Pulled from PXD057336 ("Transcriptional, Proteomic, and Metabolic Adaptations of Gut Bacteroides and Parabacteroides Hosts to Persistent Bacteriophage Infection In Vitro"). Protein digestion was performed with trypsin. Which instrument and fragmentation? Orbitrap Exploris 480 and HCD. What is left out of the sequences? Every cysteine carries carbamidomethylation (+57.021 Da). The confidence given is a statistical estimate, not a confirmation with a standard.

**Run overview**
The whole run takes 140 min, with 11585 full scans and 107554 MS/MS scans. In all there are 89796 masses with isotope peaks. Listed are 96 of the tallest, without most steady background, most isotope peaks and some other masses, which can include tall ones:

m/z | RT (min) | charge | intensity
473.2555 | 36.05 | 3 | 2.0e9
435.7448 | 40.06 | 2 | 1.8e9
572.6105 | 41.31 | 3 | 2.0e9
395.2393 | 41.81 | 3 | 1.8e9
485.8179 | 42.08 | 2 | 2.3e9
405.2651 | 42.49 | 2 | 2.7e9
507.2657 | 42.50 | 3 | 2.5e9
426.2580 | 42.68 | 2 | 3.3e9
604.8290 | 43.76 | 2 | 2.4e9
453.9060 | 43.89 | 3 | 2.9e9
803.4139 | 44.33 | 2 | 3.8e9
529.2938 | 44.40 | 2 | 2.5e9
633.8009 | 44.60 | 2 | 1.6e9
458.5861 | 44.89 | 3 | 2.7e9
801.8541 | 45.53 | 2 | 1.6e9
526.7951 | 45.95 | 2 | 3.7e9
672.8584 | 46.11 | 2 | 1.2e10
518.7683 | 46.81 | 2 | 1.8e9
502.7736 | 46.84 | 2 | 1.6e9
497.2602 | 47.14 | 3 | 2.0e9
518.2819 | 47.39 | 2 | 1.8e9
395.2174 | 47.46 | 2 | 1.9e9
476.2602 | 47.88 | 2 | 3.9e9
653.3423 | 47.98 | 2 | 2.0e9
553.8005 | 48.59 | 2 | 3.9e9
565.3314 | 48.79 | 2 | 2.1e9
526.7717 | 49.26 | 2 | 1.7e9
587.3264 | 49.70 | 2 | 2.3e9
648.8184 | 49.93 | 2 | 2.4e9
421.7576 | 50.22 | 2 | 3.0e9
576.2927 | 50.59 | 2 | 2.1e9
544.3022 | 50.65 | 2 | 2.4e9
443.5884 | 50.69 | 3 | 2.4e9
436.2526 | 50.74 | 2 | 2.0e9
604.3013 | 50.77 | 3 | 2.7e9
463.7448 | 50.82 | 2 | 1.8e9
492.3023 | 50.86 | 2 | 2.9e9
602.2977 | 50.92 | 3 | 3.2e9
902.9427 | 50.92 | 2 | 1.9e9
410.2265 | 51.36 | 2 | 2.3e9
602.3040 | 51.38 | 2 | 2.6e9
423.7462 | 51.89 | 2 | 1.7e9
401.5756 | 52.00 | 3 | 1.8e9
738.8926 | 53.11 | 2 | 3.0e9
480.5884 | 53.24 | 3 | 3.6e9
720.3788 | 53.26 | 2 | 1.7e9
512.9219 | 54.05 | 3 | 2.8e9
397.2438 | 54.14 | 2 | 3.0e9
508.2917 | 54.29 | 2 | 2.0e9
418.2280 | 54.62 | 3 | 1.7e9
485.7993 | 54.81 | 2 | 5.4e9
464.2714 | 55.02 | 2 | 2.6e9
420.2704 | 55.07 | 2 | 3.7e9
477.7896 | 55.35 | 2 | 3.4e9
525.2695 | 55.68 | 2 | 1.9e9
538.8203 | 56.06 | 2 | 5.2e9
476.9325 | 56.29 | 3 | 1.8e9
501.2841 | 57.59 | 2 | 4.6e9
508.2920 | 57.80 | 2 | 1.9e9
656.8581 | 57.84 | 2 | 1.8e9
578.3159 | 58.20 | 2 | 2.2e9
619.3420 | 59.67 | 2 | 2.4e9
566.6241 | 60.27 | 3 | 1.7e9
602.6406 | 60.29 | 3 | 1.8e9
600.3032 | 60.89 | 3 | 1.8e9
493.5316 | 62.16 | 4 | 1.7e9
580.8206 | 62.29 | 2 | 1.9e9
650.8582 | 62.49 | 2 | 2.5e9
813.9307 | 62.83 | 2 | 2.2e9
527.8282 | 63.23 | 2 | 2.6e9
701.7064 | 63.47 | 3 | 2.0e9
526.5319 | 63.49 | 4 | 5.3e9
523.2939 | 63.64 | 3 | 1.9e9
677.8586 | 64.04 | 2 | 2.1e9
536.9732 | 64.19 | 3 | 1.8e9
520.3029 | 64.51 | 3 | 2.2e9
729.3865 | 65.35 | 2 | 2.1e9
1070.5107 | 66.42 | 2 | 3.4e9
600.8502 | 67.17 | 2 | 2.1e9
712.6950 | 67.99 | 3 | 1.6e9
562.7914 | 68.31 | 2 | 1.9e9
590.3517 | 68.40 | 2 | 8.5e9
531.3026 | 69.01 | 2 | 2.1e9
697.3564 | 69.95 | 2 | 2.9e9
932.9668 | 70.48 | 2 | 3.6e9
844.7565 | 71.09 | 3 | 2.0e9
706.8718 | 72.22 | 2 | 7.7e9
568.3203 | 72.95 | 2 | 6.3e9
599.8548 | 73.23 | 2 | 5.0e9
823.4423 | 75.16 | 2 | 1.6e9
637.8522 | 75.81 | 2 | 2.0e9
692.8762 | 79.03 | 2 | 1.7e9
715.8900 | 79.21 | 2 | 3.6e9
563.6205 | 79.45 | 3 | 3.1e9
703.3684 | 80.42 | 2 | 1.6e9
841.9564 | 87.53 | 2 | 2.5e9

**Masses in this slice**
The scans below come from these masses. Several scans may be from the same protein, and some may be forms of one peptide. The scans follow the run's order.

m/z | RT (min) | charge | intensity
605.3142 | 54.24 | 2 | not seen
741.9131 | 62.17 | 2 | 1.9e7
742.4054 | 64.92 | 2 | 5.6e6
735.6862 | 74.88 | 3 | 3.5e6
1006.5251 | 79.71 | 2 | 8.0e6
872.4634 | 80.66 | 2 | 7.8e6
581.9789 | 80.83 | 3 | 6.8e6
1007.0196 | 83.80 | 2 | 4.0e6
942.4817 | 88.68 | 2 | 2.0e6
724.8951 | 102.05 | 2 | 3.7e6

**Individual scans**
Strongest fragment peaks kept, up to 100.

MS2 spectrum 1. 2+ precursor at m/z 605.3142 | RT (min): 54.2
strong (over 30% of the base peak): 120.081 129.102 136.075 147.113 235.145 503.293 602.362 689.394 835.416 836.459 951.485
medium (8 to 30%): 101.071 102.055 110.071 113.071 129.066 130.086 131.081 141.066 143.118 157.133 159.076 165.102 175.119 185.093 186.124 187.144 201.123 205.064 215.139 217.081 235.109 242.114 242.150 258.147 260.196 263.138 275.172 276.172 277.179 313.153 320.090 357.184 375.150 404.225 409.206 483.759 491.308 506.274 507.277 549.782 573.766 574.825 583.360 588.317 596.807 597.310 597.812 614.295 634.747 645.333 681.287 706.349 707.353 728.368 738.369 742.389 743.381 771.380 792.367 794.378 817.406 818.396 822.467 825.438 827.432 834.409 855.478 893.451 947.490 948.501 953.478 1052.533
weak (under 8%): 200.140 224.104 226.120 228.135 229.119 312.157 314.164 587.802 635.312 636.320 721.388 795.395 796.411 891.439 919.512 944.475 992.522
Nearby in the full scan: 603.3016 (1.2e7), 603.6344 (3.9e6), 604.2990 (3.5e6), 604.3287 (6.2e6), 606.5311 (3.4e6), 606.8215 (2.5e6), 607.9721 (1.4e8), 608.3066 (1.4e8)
Shortlist: {"VYIQAEAPYR": "strong"}
Annotated peaks: 101.071 -> Imm-Q, 102.055 -> Imm-E, 136.075 -> Imm-Y, 175.119 -> y1+, 235.145 -> a2+, 263.138 -> b2+, 506.274 -> y4+, 596.807 -> p-NH3++, 597.310 -> p-NH3++ isotope, 597.812 -> p-NH3++ 2nd isotope, 635.312 -> y5+, 706.349 -> y6+, 834.409 -> y7+, 947.490 -> y8+

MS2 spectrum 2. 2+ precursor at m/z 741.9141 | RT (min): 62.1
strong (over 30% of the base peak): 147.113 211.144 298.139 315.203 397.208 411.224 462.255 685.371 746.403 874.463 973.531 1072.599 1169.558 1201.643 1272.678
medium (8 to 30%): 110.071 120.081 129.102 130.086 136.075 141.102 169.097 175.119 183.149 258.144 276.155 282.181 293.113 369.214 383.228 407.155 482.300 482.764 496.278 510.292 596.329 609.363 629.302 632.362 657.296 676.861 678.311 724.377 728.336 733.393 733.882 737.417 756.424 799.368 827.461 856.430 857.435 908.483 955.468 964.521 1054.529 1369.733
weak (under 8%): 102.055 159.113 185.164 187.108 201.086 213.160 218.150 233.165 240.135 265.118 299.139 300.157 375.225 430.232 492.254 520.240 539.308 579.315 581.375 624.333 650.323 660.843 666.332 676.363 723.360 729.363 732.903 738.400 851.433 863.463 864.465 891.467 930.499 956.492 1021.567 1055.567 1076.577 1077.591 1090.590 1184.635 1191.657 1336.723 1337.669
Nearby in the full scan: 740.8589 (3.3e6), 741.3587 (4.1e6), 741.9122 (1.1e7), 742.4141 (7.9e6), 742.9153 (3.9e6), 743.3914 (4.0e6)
Shortlist: {"LPAEVVQNGISVEK": "very strong"}
Annotated peaks: 102.055 -> Imm-E, 129.102 -> y1-H2O+, 130.086 -> y1-NH3+, 141.102 -> int PA-CO, 147.113 -> y1+, 159.113 -> int SV-CO, 169.097 -> int PA, 183.149 -> a2+, 187.108 -> int SV, 201.086 -> int AE, 211.144 -> b2+, 258.144 -> y2-H2O+, 276.155 -> y2+, 282.181 -> b3+, 298.139 -> int PAE, 300.157 -> int AEV, 375.225 -> y3+, 383.228 -> a4+, 397.208 -> int PAEV, 411.224 -> b4+, 462.255 -> y4+, 482.300 -> a5+, 496.278 -> int PAEVV, 510.292 -> b5+, 609.363 -> b6+, 624.333 -> int PAEVVQ, 632.362 -> y6+, 676.363 -> y13-H2O++, 676.861 -> y13-NH3++, 685.371 -> y13++, 732.903 -> p-H2O++, 733.393 -> p-NH3++, 737.417 -> b7+, 746.403 -> y7+, 857.435 -> y8-NH3+, 874.463 -> y8+, 908.483 -> b9+, 973.531 -> y9+, 1021.567 -> b10+, 1055.567 -> y10-NH3+, 1072.599 -> y10+, 1090.590 -> b11-H2O+, 1201.643 -> y11+, 1272.678 -> y12+, 1369.733 -> y13+

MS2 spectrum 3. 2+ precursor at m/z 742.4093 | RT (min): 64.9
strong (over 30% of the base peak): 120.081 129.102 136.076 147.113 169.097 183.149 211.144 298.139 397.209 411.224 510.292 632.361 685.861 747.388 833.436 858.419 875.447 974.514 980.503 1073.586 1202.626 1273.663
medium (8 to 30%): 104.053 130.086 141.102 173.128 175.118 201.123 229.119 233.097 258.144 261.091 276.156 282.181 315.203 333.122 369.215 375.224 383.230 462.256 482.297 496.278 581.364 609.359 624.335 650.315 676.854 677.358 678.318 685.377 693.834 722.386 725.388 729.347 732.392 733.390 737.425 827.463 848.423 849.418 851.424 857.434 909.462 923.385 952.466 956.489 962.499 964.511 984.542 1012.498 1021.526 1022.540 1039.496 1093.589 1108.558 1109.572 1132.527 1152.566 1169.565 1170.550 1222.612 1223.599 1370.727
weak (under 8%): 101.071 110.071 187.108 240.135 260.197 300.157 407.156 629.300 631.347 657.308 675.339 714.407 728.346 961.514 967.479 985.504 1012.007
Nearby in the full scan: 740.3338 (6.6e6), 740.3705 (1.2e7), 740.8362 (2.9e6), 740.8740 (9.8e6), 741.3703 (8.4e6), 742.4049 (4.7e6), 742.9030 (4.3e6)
Relative to scan 2, this peptide measures about 0.99 Da heavier. The peaks in common include that scan's b5+, b6+, b7+, y1+, y2+, y3+, y4+ and y6+. Moved by the same mass: scan 2's b9+ to 909.462, y7+ to 747.388, y8+ to 875.447, y9+ to 974.514, y10+ to 1073.586.
Shortlist: {"LPAEVVQN(deam)GISVEK": "strong"}
Annotated peaks: 101.071 -> Imm-Q, 129.102 -> y1-H2O+, 130.086 -> y1-NH3+, 141.102 -> int PA-CO, 147.113 -> y1+, 169.097 -> int PA, 173.128 -> int IS-CO, 183.149 -> a2+, 187.108 -> int SV, 201.123 -> int IS, 211.144 -> b2+, 229.119 -> int EV, 258.144 -> y2-H2O+, 276.156 -> y2+, 282.181 -> b3+, 298.139 -> int PAE, 300.157 -> int AEV, 375.224 -> y3+, 383.230 -> a4+, 397.209 -> int PAEV, 411.224 -> b4+, 462.256 -> y4+, 482.297 -> a5+, 496.278 -> int PAEVV, 510.292 -> b5+, 581.364 -> a6+, 609.359 -> b6+, 624.335 -> int PAEVVQ, 632.361 -> y6+, 676.854 -> y13-H2O++, 677.358 -> y13-H2O++ isotope, 685.861 -> y13++, 737.425 -> b7+, 747.388 -> y7+, 857.434 -> y8-H2O+, 858.419 -> y8-NH3+, 875.447 -> y8+, 909.462 -> b9+, 974.514 -> y9+, 1073.586 -> y10+, 1202.626 -> y11+, 1273.663 -> y12+, 1370.727 -> y13+

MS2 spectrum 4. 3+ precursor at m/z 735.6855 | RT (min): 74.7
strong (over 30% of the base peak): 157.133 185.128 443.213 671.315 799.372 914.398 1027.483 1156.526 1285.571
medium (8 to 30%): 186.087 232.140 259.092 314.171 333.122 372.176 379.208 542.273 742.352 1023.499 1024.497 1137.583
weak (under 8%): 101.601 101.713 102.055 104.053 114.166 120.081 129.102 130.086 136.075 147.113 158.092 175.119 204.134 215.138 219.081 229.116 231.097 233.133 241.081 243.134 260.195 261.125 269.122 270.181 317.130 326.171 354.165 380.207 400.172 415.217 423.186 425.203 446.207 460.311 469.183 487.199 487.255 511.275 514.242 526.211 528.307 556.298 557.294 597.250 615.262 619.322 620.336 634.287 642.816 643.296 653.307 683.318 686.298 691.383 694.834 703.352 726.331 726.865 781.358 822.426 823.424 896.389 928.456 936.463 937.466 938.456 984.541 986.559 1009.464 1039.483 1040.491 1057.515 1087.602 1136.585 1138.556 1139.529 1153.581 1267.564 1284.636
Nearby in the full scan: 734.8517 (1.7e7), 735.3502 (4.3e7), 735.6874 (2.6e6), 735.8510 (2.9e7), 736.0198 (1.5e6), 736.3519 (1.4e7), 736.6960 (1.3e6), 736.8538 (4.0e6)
Shortlist: no peptide assigned
Part of the spectrum fits: AIEELDGAEYFGR [z=2] - 175.119 -> y1+, 185.128 -> b2+, 232.140 -> y2+, 314.171 -> b3+, 379.208 -> y3+, 443.213 -> b4+, 542.273 -> y4+, 556.298 -> b5+, 671.315 -> y5+, 742.352 -> y6+, 799.372 -> y7+, 914.398 -> y8+, 1027.483 -> y9+, 1156.526 -> y10+, 1285.571 -> y11+

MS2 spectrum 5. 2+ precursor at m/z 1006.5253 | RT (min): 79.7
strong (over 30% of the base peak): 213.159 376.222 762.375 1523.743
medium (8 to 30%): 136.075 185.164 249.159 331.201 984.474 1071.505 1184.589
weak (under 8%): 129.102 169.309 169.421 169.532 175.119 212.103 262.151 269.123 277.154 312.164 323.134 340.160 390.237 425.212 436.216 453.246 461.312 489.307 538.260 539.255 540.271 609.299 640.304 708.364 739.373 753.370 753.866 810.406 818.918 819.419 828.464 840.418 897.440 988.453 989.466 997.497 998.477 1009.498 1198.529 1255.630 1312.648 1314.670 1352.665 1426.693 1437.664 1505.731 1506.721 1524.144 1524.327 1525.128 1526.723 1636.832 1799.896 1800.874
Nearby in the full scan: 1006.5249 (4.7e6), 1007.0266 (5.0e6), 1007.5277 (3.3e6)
Shortlist: {"VIYIPNGALSSGTVTNYSR": "very strong"}
Annotated peaks: 136.075 -> Imm-Y, 175.119 -> y1+, 185.164 -> a2+, 212.103 -> int PN, 213.159 -> b2+, 249.159 -> int IY-CO, 262.151 -> y2+, 269.123 -> int PNG, 277.154 -> int IY, 340.160 -> int PNGA, 376.222 -> b3+, 390.237 -> int IYI, 425.212 -> y3+, 453.246 -> int PNGAL, 461.312 -> a4+, 489.307 -> b4+, 539.255 -> y4+, 640.304 -> y5+, 739.373 -> y6+, 753.370 -> y15-H2O++, 753.866 -> y15-NH3++, 762.375 -> y15++, 810.406 -> y16-NH3++, 818.918 -> y16++, 819.419 -> y16++ isotope, 828.464 -> b8+, 840.418 -> y7+, 897.440 -> y8+, 984.474 -> y9+, 1071.505 -> y10+, 1184.589 -> y11+, 1255.630 -> y12+, 1312.648 -> y13+, 1426.693 -> y14+, 1505.731 -> y15-H2O+, 1506.721 -> y15-NH3+, 1523.743 -> y15+, 1636.832 -> y16+, 1799.896 -> y17+

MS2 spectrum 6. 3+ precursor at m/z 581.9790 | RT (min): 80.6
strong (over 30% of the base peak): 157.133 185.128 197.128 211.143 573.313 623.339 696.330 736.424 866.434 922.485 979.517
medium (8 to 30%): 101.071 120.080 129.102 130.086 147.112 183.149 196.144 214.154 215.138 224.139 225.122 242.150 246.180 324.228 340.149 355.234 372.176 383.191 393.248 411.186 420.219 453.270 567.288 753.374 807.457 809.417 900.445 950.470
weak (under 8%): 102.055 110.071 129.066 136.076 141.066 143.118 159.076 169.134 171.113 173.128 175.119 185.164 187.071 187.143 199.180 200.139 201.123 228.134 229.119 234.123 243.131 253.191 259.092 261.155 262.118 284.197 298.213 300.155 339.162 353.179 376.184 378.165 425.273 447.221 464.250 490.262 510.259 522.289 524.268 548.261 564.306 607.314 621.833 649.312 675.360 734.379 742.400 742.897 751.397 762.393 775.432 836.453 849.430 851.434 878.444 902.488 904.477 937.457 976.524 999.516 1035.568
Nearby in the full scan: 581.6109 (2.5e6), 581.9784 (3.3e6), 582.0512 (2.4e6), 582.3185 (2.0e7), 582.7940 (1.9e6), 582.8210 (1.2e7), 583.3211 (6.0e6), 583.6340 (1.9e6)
Shortlist: {"EIQIFHTILTTADNK": "strong"}
Annotated peaks: 101.071 -> Imm-Q, 102.055 -> a1+, 110.071 -> Imm-H, 120.080 -> Imm-F, 129.102 -> y1-H2O+, 130.086 -> y1-NH3+, 147.112 -> y1+, 215.138 -> a2+, 225.122 -> b2-H2O+, 243.131 -> b2+, 261.155 -> y2+, 353.179 -> b3-H2O+, 376.184 -> y3+, 447.221 -> y4+, 548.261 -> y5+, 621.833 -> y11-H2O++, 649.312 -> y6+, 742.400 -> b13++, 742.897 -> y13-NH3++, 751.397 -> y13++, 762.393 -> y7+, 851.434 -> b7-H2O+, 976.524 -> y9+
Probably mixed in: QLDALTEFVK [z=2] - 242.150 -> b2+, 246.180 -> y2+, 393.248 -> y3+, 522.289 -> y4+, 623.339 -> y5+, 736.424 -> y6+, 807.457 -> y7+, 922.485 -> y8+, 1035.568 -> y9+

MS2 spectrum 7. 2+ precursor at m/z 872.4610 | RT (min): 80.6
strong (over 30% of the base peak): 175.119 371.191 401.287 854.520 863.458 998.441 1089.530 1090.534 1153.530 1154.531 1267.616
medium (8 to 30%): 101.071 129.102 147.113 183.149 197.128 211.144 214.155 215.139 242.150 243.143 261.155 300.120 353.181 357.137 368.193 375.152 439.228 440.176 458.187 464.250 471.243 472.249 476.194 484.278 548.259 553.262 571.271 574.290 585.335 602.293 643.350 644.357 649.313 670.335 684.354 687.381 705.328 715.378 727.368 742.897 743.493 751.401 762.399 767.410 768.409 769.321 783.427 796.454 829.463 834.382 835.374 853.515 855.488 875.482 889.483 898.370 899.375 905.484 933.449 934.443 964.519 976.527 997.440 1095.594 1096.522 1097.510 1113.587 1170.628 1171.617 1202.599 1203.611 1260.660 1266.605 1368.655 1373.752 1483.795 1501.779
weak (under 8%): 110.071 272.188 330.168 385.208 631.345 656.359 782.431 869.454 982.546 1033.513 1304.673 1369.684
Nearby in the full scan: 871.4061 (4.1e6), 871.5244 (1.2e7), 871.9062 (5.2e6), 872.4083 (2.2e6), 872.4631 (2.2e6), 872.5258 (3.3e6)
Same neutral mass as scan 6, at another charge and at about the same time. The peaks in common include scan 6's y1+, y2+, y5+, y6+, y7+, y9+ and y13++.
Shortlist: {"EIQIFHTILTTADNK": "strong"}
Annotated peaks: 101.071 -> Imm-Q, 110.071 -> Imm-H, 129.102 -> y1-H2O+, 147.113 -> y1+, 215.139 -> a2+, 243.143 -> y2-H2O+, 261.155 -> y2+, 353.181 -> b3-H2O+, 371.191 -> b3+, 484.278 -> b4+, 548.259 -> y5+, 631.345 -> b5+, 649.313 -> y6+, 687.381 -> y12++, 742.897 -> y13-NH3++, 751.401 -> y13++, 762.399 -> y7+, 768.409 -> b6+, 863.458 -> p-H2O++, 869.454 -> b7+, 875.482 -> y8+, 964.519 -> b8-H2O+, 976.527 -> y9+, 982.546 -> b8+, 1095.594 -> y10-H2O+, 1113.587 -> y10+, 1260.660 -> y11+, 1373.752 -> y12+, 1483.795 -> b13+, 1501.779 -> y13+
Probably mixed in: GTDTTIGVVEGM(ox)QFDR [z=2] - 175.119 -> y1+, 375.152 -> b4+, 898.370 -> y7+, 997.440 -> y8+, 1153.530 -> y10+

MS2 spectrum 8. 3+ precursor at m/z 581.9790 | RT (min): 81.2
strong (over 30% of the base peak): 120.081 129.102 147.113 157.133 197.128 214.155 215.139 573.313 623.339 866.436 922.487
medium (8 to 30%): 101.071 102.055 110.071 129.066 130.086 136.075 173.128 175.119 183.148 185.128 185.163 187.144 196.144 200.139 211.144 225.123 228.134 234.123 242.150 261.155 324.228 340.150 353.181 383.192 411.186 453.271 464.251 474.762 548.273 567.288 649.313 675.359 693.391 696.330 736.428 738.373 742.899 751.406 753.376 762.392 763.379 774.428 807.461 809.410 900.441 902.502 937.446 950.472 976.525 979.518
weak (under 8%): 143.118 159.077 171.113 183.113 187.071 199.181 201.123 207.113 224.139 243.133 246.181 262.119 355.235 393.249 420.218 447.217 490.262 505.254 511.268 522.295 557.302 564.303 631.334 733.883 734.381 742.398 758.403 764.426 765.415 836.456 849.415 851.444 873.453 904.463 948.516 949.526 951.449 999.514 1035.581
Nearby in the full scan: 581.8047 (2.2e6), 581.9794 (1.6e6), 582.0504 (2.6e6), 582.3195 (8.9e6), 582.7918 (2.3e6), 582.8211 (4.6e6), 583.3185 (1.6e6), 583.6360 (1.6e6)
The same precursor as scan 6. The peaks in common include that scan's y1+, y2+, y4+, y5+, y6+, y7+, y9+ and y13++.
Shortlist: {"EIQIFHTILTTADNK": "very strong"}
Annotated peaks: 101.071 -> Imm-Q, 102.055 -> a1+, 110.071 -> Imm-H, 120.081 -> Imm-F, 129.102 -> y1-H2O+, 130.086 -> y1-NH3+, 147.113 -> y1+, 215.139 -> a2+, 225.123 -> b2-H2O+, 243.133 -> b2+, 261.155 -> y2+, 353.181 -> b3-H2O+, 355.235 -> int IQI, 447.217 -> y4+, 548.273 -> y5+, 557.302 -> y10++, 631.334 -> b5+, 649.313 -> y6+, 733.883 -> b13-NH3++, 734.381 -> b13-NH3++ isotope, 742.398 -> b13++, 742.899 -> y13-NH3++, 751.406 -> y13++, 762.392 -> y7+, 851.444 -> b7-H2O+, 976.525 -> y9+
Probably mixed in: QLDALTEFVK [z=2] - 242.150 -> b2+, 246.181 -> y2+, 393.249 -> y3+, 623.339 -> y5+, 807.461 -> y7+, 922.487 -> y8+

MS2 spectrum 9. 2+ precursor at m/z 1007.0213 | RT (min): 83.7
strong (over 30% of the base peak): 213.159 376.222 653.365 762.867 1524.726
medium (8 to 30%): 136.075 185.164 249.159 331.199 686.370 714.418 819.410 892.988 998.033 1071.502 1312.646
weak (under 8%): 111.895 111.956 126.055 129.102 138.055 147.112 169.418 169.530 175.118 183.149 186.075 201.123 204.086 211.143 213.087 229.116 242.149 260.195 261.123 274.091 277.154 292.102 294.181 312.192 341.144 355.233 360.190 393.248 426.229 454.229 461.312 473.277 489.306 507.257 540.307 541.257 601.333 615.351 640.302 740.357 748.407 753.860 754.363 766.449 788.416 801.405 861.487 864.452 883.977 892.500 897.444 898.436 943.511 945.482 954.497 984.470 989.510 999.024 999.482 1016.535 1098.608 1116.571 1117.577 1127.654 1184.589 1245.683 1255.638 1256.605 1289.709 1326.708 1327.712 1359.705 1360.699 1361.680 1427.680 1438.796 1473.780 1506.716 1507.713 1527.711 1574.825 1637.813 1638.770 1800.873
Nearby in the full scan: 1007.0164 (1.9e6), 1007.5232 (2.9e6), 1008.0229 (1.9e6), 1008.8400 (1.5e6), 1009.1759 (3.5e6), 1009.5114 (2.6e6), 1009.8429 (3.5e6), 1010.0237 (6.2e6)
Compared with scan 5, this peptide measures about 0.99 Da heavier. Shared peaks include that scan's y1+, y5+, y8+, y9+, y10+, y11+, y12+ and y13+. Moved by the same mass, divided by the ion's charge: that scan's y14+ to 1427.680, y15+ to 1524.726, y15++ to 762.867, y16+ to 1637.813, y16++ to 819.410.
Shortlist: {"VIYIPN(deam)GALSSGTVTNYSR": "very strong"}
Annotated peaks: 136.075 -> Imm-Y, 175.118 -> y1+, 183.149 -> int IP-CO, 185.164 -> a2+, 201.123 -> int LS, 211.143 -> int IP, 213.087 -> int PN(deam), 213.159 -> b2+, 242.149 -> int GAL, 249.159 -> int IY-CO, 277.154 -> int IY, 341.144 -> int PN(deam)GA, 376.222 -> b3+, 454.229 -> int PN(deam)GAL, 461.312 -> a4+, 489.306 -> b4+, 541.257 -> int PN(deam)GALS, 640.302 -> y5+, 753.860 -> y15-H2O++, 754.363 -> y15-H2O++ isotope, 762.867 -> y15++, 819.410 -> y16++, 897.444 -> y8+, 984.470 -> y9+, 1071.502 -> y10+, 1184.589 -> y11+, 1255.638 -> y12+, 1312.646 -> y13+, 1427.680 -> y14+, 1506.716 -> y15-H2O+, 1507.713 -> y15-NH3+, 1524.726 -> y15+, 1637.813 -> y16+, 1800.873 -> y17+

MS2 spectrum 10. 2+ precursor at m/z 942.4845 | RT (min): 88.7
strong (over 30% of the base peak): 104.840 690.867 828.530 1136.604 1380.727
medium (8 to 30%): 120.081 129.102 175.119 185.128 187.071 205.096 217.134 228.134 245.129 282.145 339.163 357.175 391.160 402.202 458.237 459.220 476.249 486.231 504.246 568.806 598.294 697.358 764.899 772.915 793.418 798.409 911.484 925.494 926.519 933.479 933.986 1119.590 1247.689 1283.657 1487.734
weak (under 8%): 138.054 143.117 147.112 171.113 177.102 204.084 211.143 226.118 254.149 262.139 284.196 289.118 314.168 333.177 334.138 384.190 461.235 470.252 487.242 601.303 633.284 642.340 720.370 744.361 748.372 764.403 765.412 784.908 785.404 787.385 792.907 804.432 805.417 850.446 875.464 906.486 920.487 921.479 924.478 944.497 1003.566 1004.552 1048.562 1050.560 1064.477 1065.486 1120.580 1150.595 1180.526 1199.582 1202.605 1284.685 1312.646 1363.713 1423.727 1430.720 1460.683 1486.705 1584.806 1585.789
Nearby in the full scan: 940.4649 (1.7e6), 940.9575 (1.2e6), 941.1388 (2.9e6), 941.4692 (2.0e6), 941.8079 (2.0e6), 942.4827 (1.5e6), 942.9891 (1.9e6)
Shortlist: {"EGIGFPFPQLTVHQAKD": "very strong"}
Annotated peaks: 120.081 -> Imm-F, 143.117 -> int GI-CO, 171.113 -> int GI, 177.102 -> int GF-CO, 187.071 -> b2+, 205.096 -> int GF, 217.134 -> int FP-CO, 226.118 -> int PQ, 228.134 -> int GIG, 245.129 -> int FP, 262.139 -> y2+, 282.145 -> b3-H2O+, 333.177 -> y3+, 339.163 -> b4-H2O+, 357.175 -> b4+, 461.235 -> y4+, 476.249 -> a5+, 486.231 -> b5-H2O+, 504.246 -> b5+, 568.806 -> y10++, 598.294 -> y5+, 601.303 -> b6+, 642.340 -> y11++, 690.867 -> y12++, 697.358 -> y6+, 720.370 -> a7+, 748.372 -> b7+, 764.403 -> y13++, 764.899 -> y13++ isotope, 792.907 -> y14++, 798.409 -> y7+, 911.484 -> y8+, 933.479 -> p-H2O++, 933.986 -> p-H2O++ isotope, 1119.590 -> y10-NH3+, 1136.604 -> y10+, 1283.657 -> y11+, 1363.713 -> y12-NH3+, 1380.727 -> y12+, 1423.727 -> b13+, 1584.806 -> y14+

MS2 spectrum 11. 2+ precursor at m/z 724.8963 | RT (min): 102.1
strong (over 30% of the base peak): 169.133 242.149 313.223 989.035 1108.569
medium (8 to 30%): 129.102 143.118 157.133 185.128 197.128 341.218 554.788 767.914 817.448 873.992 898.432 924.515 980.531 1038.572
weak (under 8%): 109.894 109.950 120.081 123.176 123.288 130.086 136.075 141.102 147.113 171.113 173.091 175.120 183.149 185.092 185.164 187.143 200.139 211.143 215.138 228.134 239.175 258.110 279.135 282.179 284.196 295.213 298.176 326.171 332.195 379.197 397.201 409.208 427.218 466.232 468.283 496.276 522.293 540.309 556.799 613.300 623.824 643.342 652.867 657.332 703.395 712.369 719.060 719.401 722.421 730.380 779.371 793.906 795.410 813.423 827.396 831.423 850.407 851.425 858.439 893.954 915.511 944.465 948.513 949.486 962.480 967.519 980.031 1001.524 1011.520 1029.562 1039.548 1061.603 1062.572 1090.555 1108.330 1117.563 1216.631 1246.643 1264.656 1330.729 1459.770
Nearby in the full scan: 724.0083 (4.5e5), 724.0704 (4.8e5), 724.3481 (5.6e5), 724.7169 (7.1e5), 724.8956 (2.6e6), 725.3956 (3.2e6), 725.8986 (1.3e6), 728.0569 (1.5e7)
Shortlist: {"LAGVPLADVFSTMK": "very strong"}
Annotated peaks: 120.081 -> Imm-F, 129.102 -> y1-H2O+, 130.086 -> y1-NH3+, 147.113 -> y1+, 157.133 -> a2+, 185.128 -> b2+, 228.134 -> int AGV, 242.149 -> b3+, 282.179 -> int PLA, 313.223 -> a4+, 341.218 -> b4+, 379.197 -> y3+, 466.232 -> y4+, 496.276 -> int PLADV, 554.788 -> y10++, 613.300 -> y5+, 623.824 -> y12-H2O++, 643.342 -> int PLADVF, 712.369 -> y6+, 719.401 -> b8-H2O+, 827.396 -> y7+, 898.432 -> y8+, 1011.520 -> y9+, 1090.555 -> y10-H2O+, 1108.569 -> y10+, 1246.643 -> y12-H2O+, 1264.656 -> y12+

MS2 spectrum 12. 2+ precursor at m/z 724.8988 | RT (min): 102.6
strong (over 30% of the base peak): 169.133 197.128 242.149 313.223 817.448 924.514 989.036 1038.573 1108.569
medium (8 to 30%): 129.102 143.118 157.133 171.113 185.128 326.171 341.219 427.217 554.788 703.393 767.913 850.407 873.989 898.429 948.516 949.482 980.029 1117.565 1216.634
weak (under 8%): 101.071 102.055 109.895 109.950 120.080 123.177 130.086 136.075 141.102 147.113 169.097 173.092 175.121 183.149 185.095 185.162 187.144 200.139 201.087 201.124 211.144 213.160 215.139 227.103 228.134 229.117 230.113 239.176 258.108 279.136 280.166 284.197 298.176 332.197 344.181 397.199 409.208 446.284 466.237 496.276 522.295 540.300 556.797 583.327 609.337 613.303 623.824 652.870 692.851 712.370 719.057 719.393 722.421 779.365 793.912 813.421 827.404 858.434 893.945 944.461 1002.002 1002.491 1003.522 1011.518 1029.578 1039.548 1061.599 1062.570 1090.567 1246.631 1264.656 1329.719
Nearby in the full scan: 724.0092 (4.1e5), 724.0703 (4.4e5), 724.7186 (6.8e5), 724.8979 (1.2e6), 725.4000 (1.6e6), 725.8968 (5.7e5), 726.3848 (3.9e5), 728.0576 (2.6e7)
Same precursor as scan 11 and at about the same time. Shared peaks include that scan's y5+, y6+, y7+, y8+, y9+, y10+, y10++ and y12+.
Shortlist: {"LAGVPLADVFSTMK": "strong"}
Annotated peaks: 120.080 -> Imm-F, 129.102 -> y1-H2O+, 130.086 -> y1-NH3+, 147.113 -> y1+, 157.133 -> a2+, 185.128 -> b2+, 228.134 -> int AGV, 242.149 -> b3+, 313.223 -> a4+, 341.219 -> b4+, 466.237 -> y4+, 496.276 -> int PLADV, 554.788 -> y10++, 613.303 -> y5+, 623.824 -> y12-H2O++, 712.370 -> y6+, 827.404 -> y7+, 898.429 -> y8+, 1011.518 -> y9+, 1090.567 -> y10-H2O+, 1108.569 -> y10+, 1264.656 -> y12+
Probably mixed in: GILTAEGAEIVNEENWGLKK [z=3] - 171.113 -> b2+, 284.197 -> b3+, 1003.522 -> y8+, 1117.565 -> y9+, 1216.634 -> y10+, 1329.719 -> y11+

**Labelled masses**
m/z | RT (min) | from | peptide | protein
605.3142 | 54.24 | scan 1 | VYIQAEAPYR | Multidrug efflux RND transporter permease subunit (A0A415NCI8)
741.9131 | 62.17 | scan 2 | LPAEVVQNGISVEK | Multidrug efflux RND transporter permease subunit (A0A415NCI8)
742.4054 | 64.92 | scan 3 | LPAEVVQN(deam)GISVEK | Multidrug efflux RND transporter permease subunit (A0A415NCI8)
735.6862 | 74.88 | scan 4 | unassigned | -
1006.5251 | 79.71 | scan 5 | VIYIPNGALSSGTVTNYSR | Mechanosensitive ion channel family protein (A0A412P935)
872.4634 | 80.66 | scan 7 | EIQIFHTILTTADNK | Mechanosensitive ion channel family protein (A0A412P935)
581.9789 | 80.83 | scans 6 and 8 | EIQIFHTILTTADNK | Mechanosensitive ion channel family protein (A0A412P935)
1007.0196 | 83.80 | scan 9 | VIYIPN(deam)GALSSGTVTNYSR | Mechanosensitive ion channel family protein (A0A412P935)
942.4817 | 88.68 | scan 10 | EGIGFPFPQLTVHQAKD | Mechanosensitive ion channel family protein (A0A412P935)
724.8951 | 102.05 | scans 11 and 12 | LAGVPLADVFSTMK | Multidrug efflux RND transporter permease subunit (A0A415NCI8)

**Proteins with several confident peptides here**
- Scans 1, 2, 3, 11 and 12: 3 peptides of Multidrug efflux RND transporter permease subunit (DWZ95_05840, A0A415NCI8, Bacteroides intestinalis). These scans cover residues 119-132, 731-744 and 764-773 of its 1043 residues.
- Scans 5, 6, 7, 8, 9 and 10: 3 peptides of Mechanosensitive ion channel family protein (DWX27_11060, A0A412P935, Bacteroides intestinalis). These scans cover residues 157-190 and 274-290 of its 290 residues.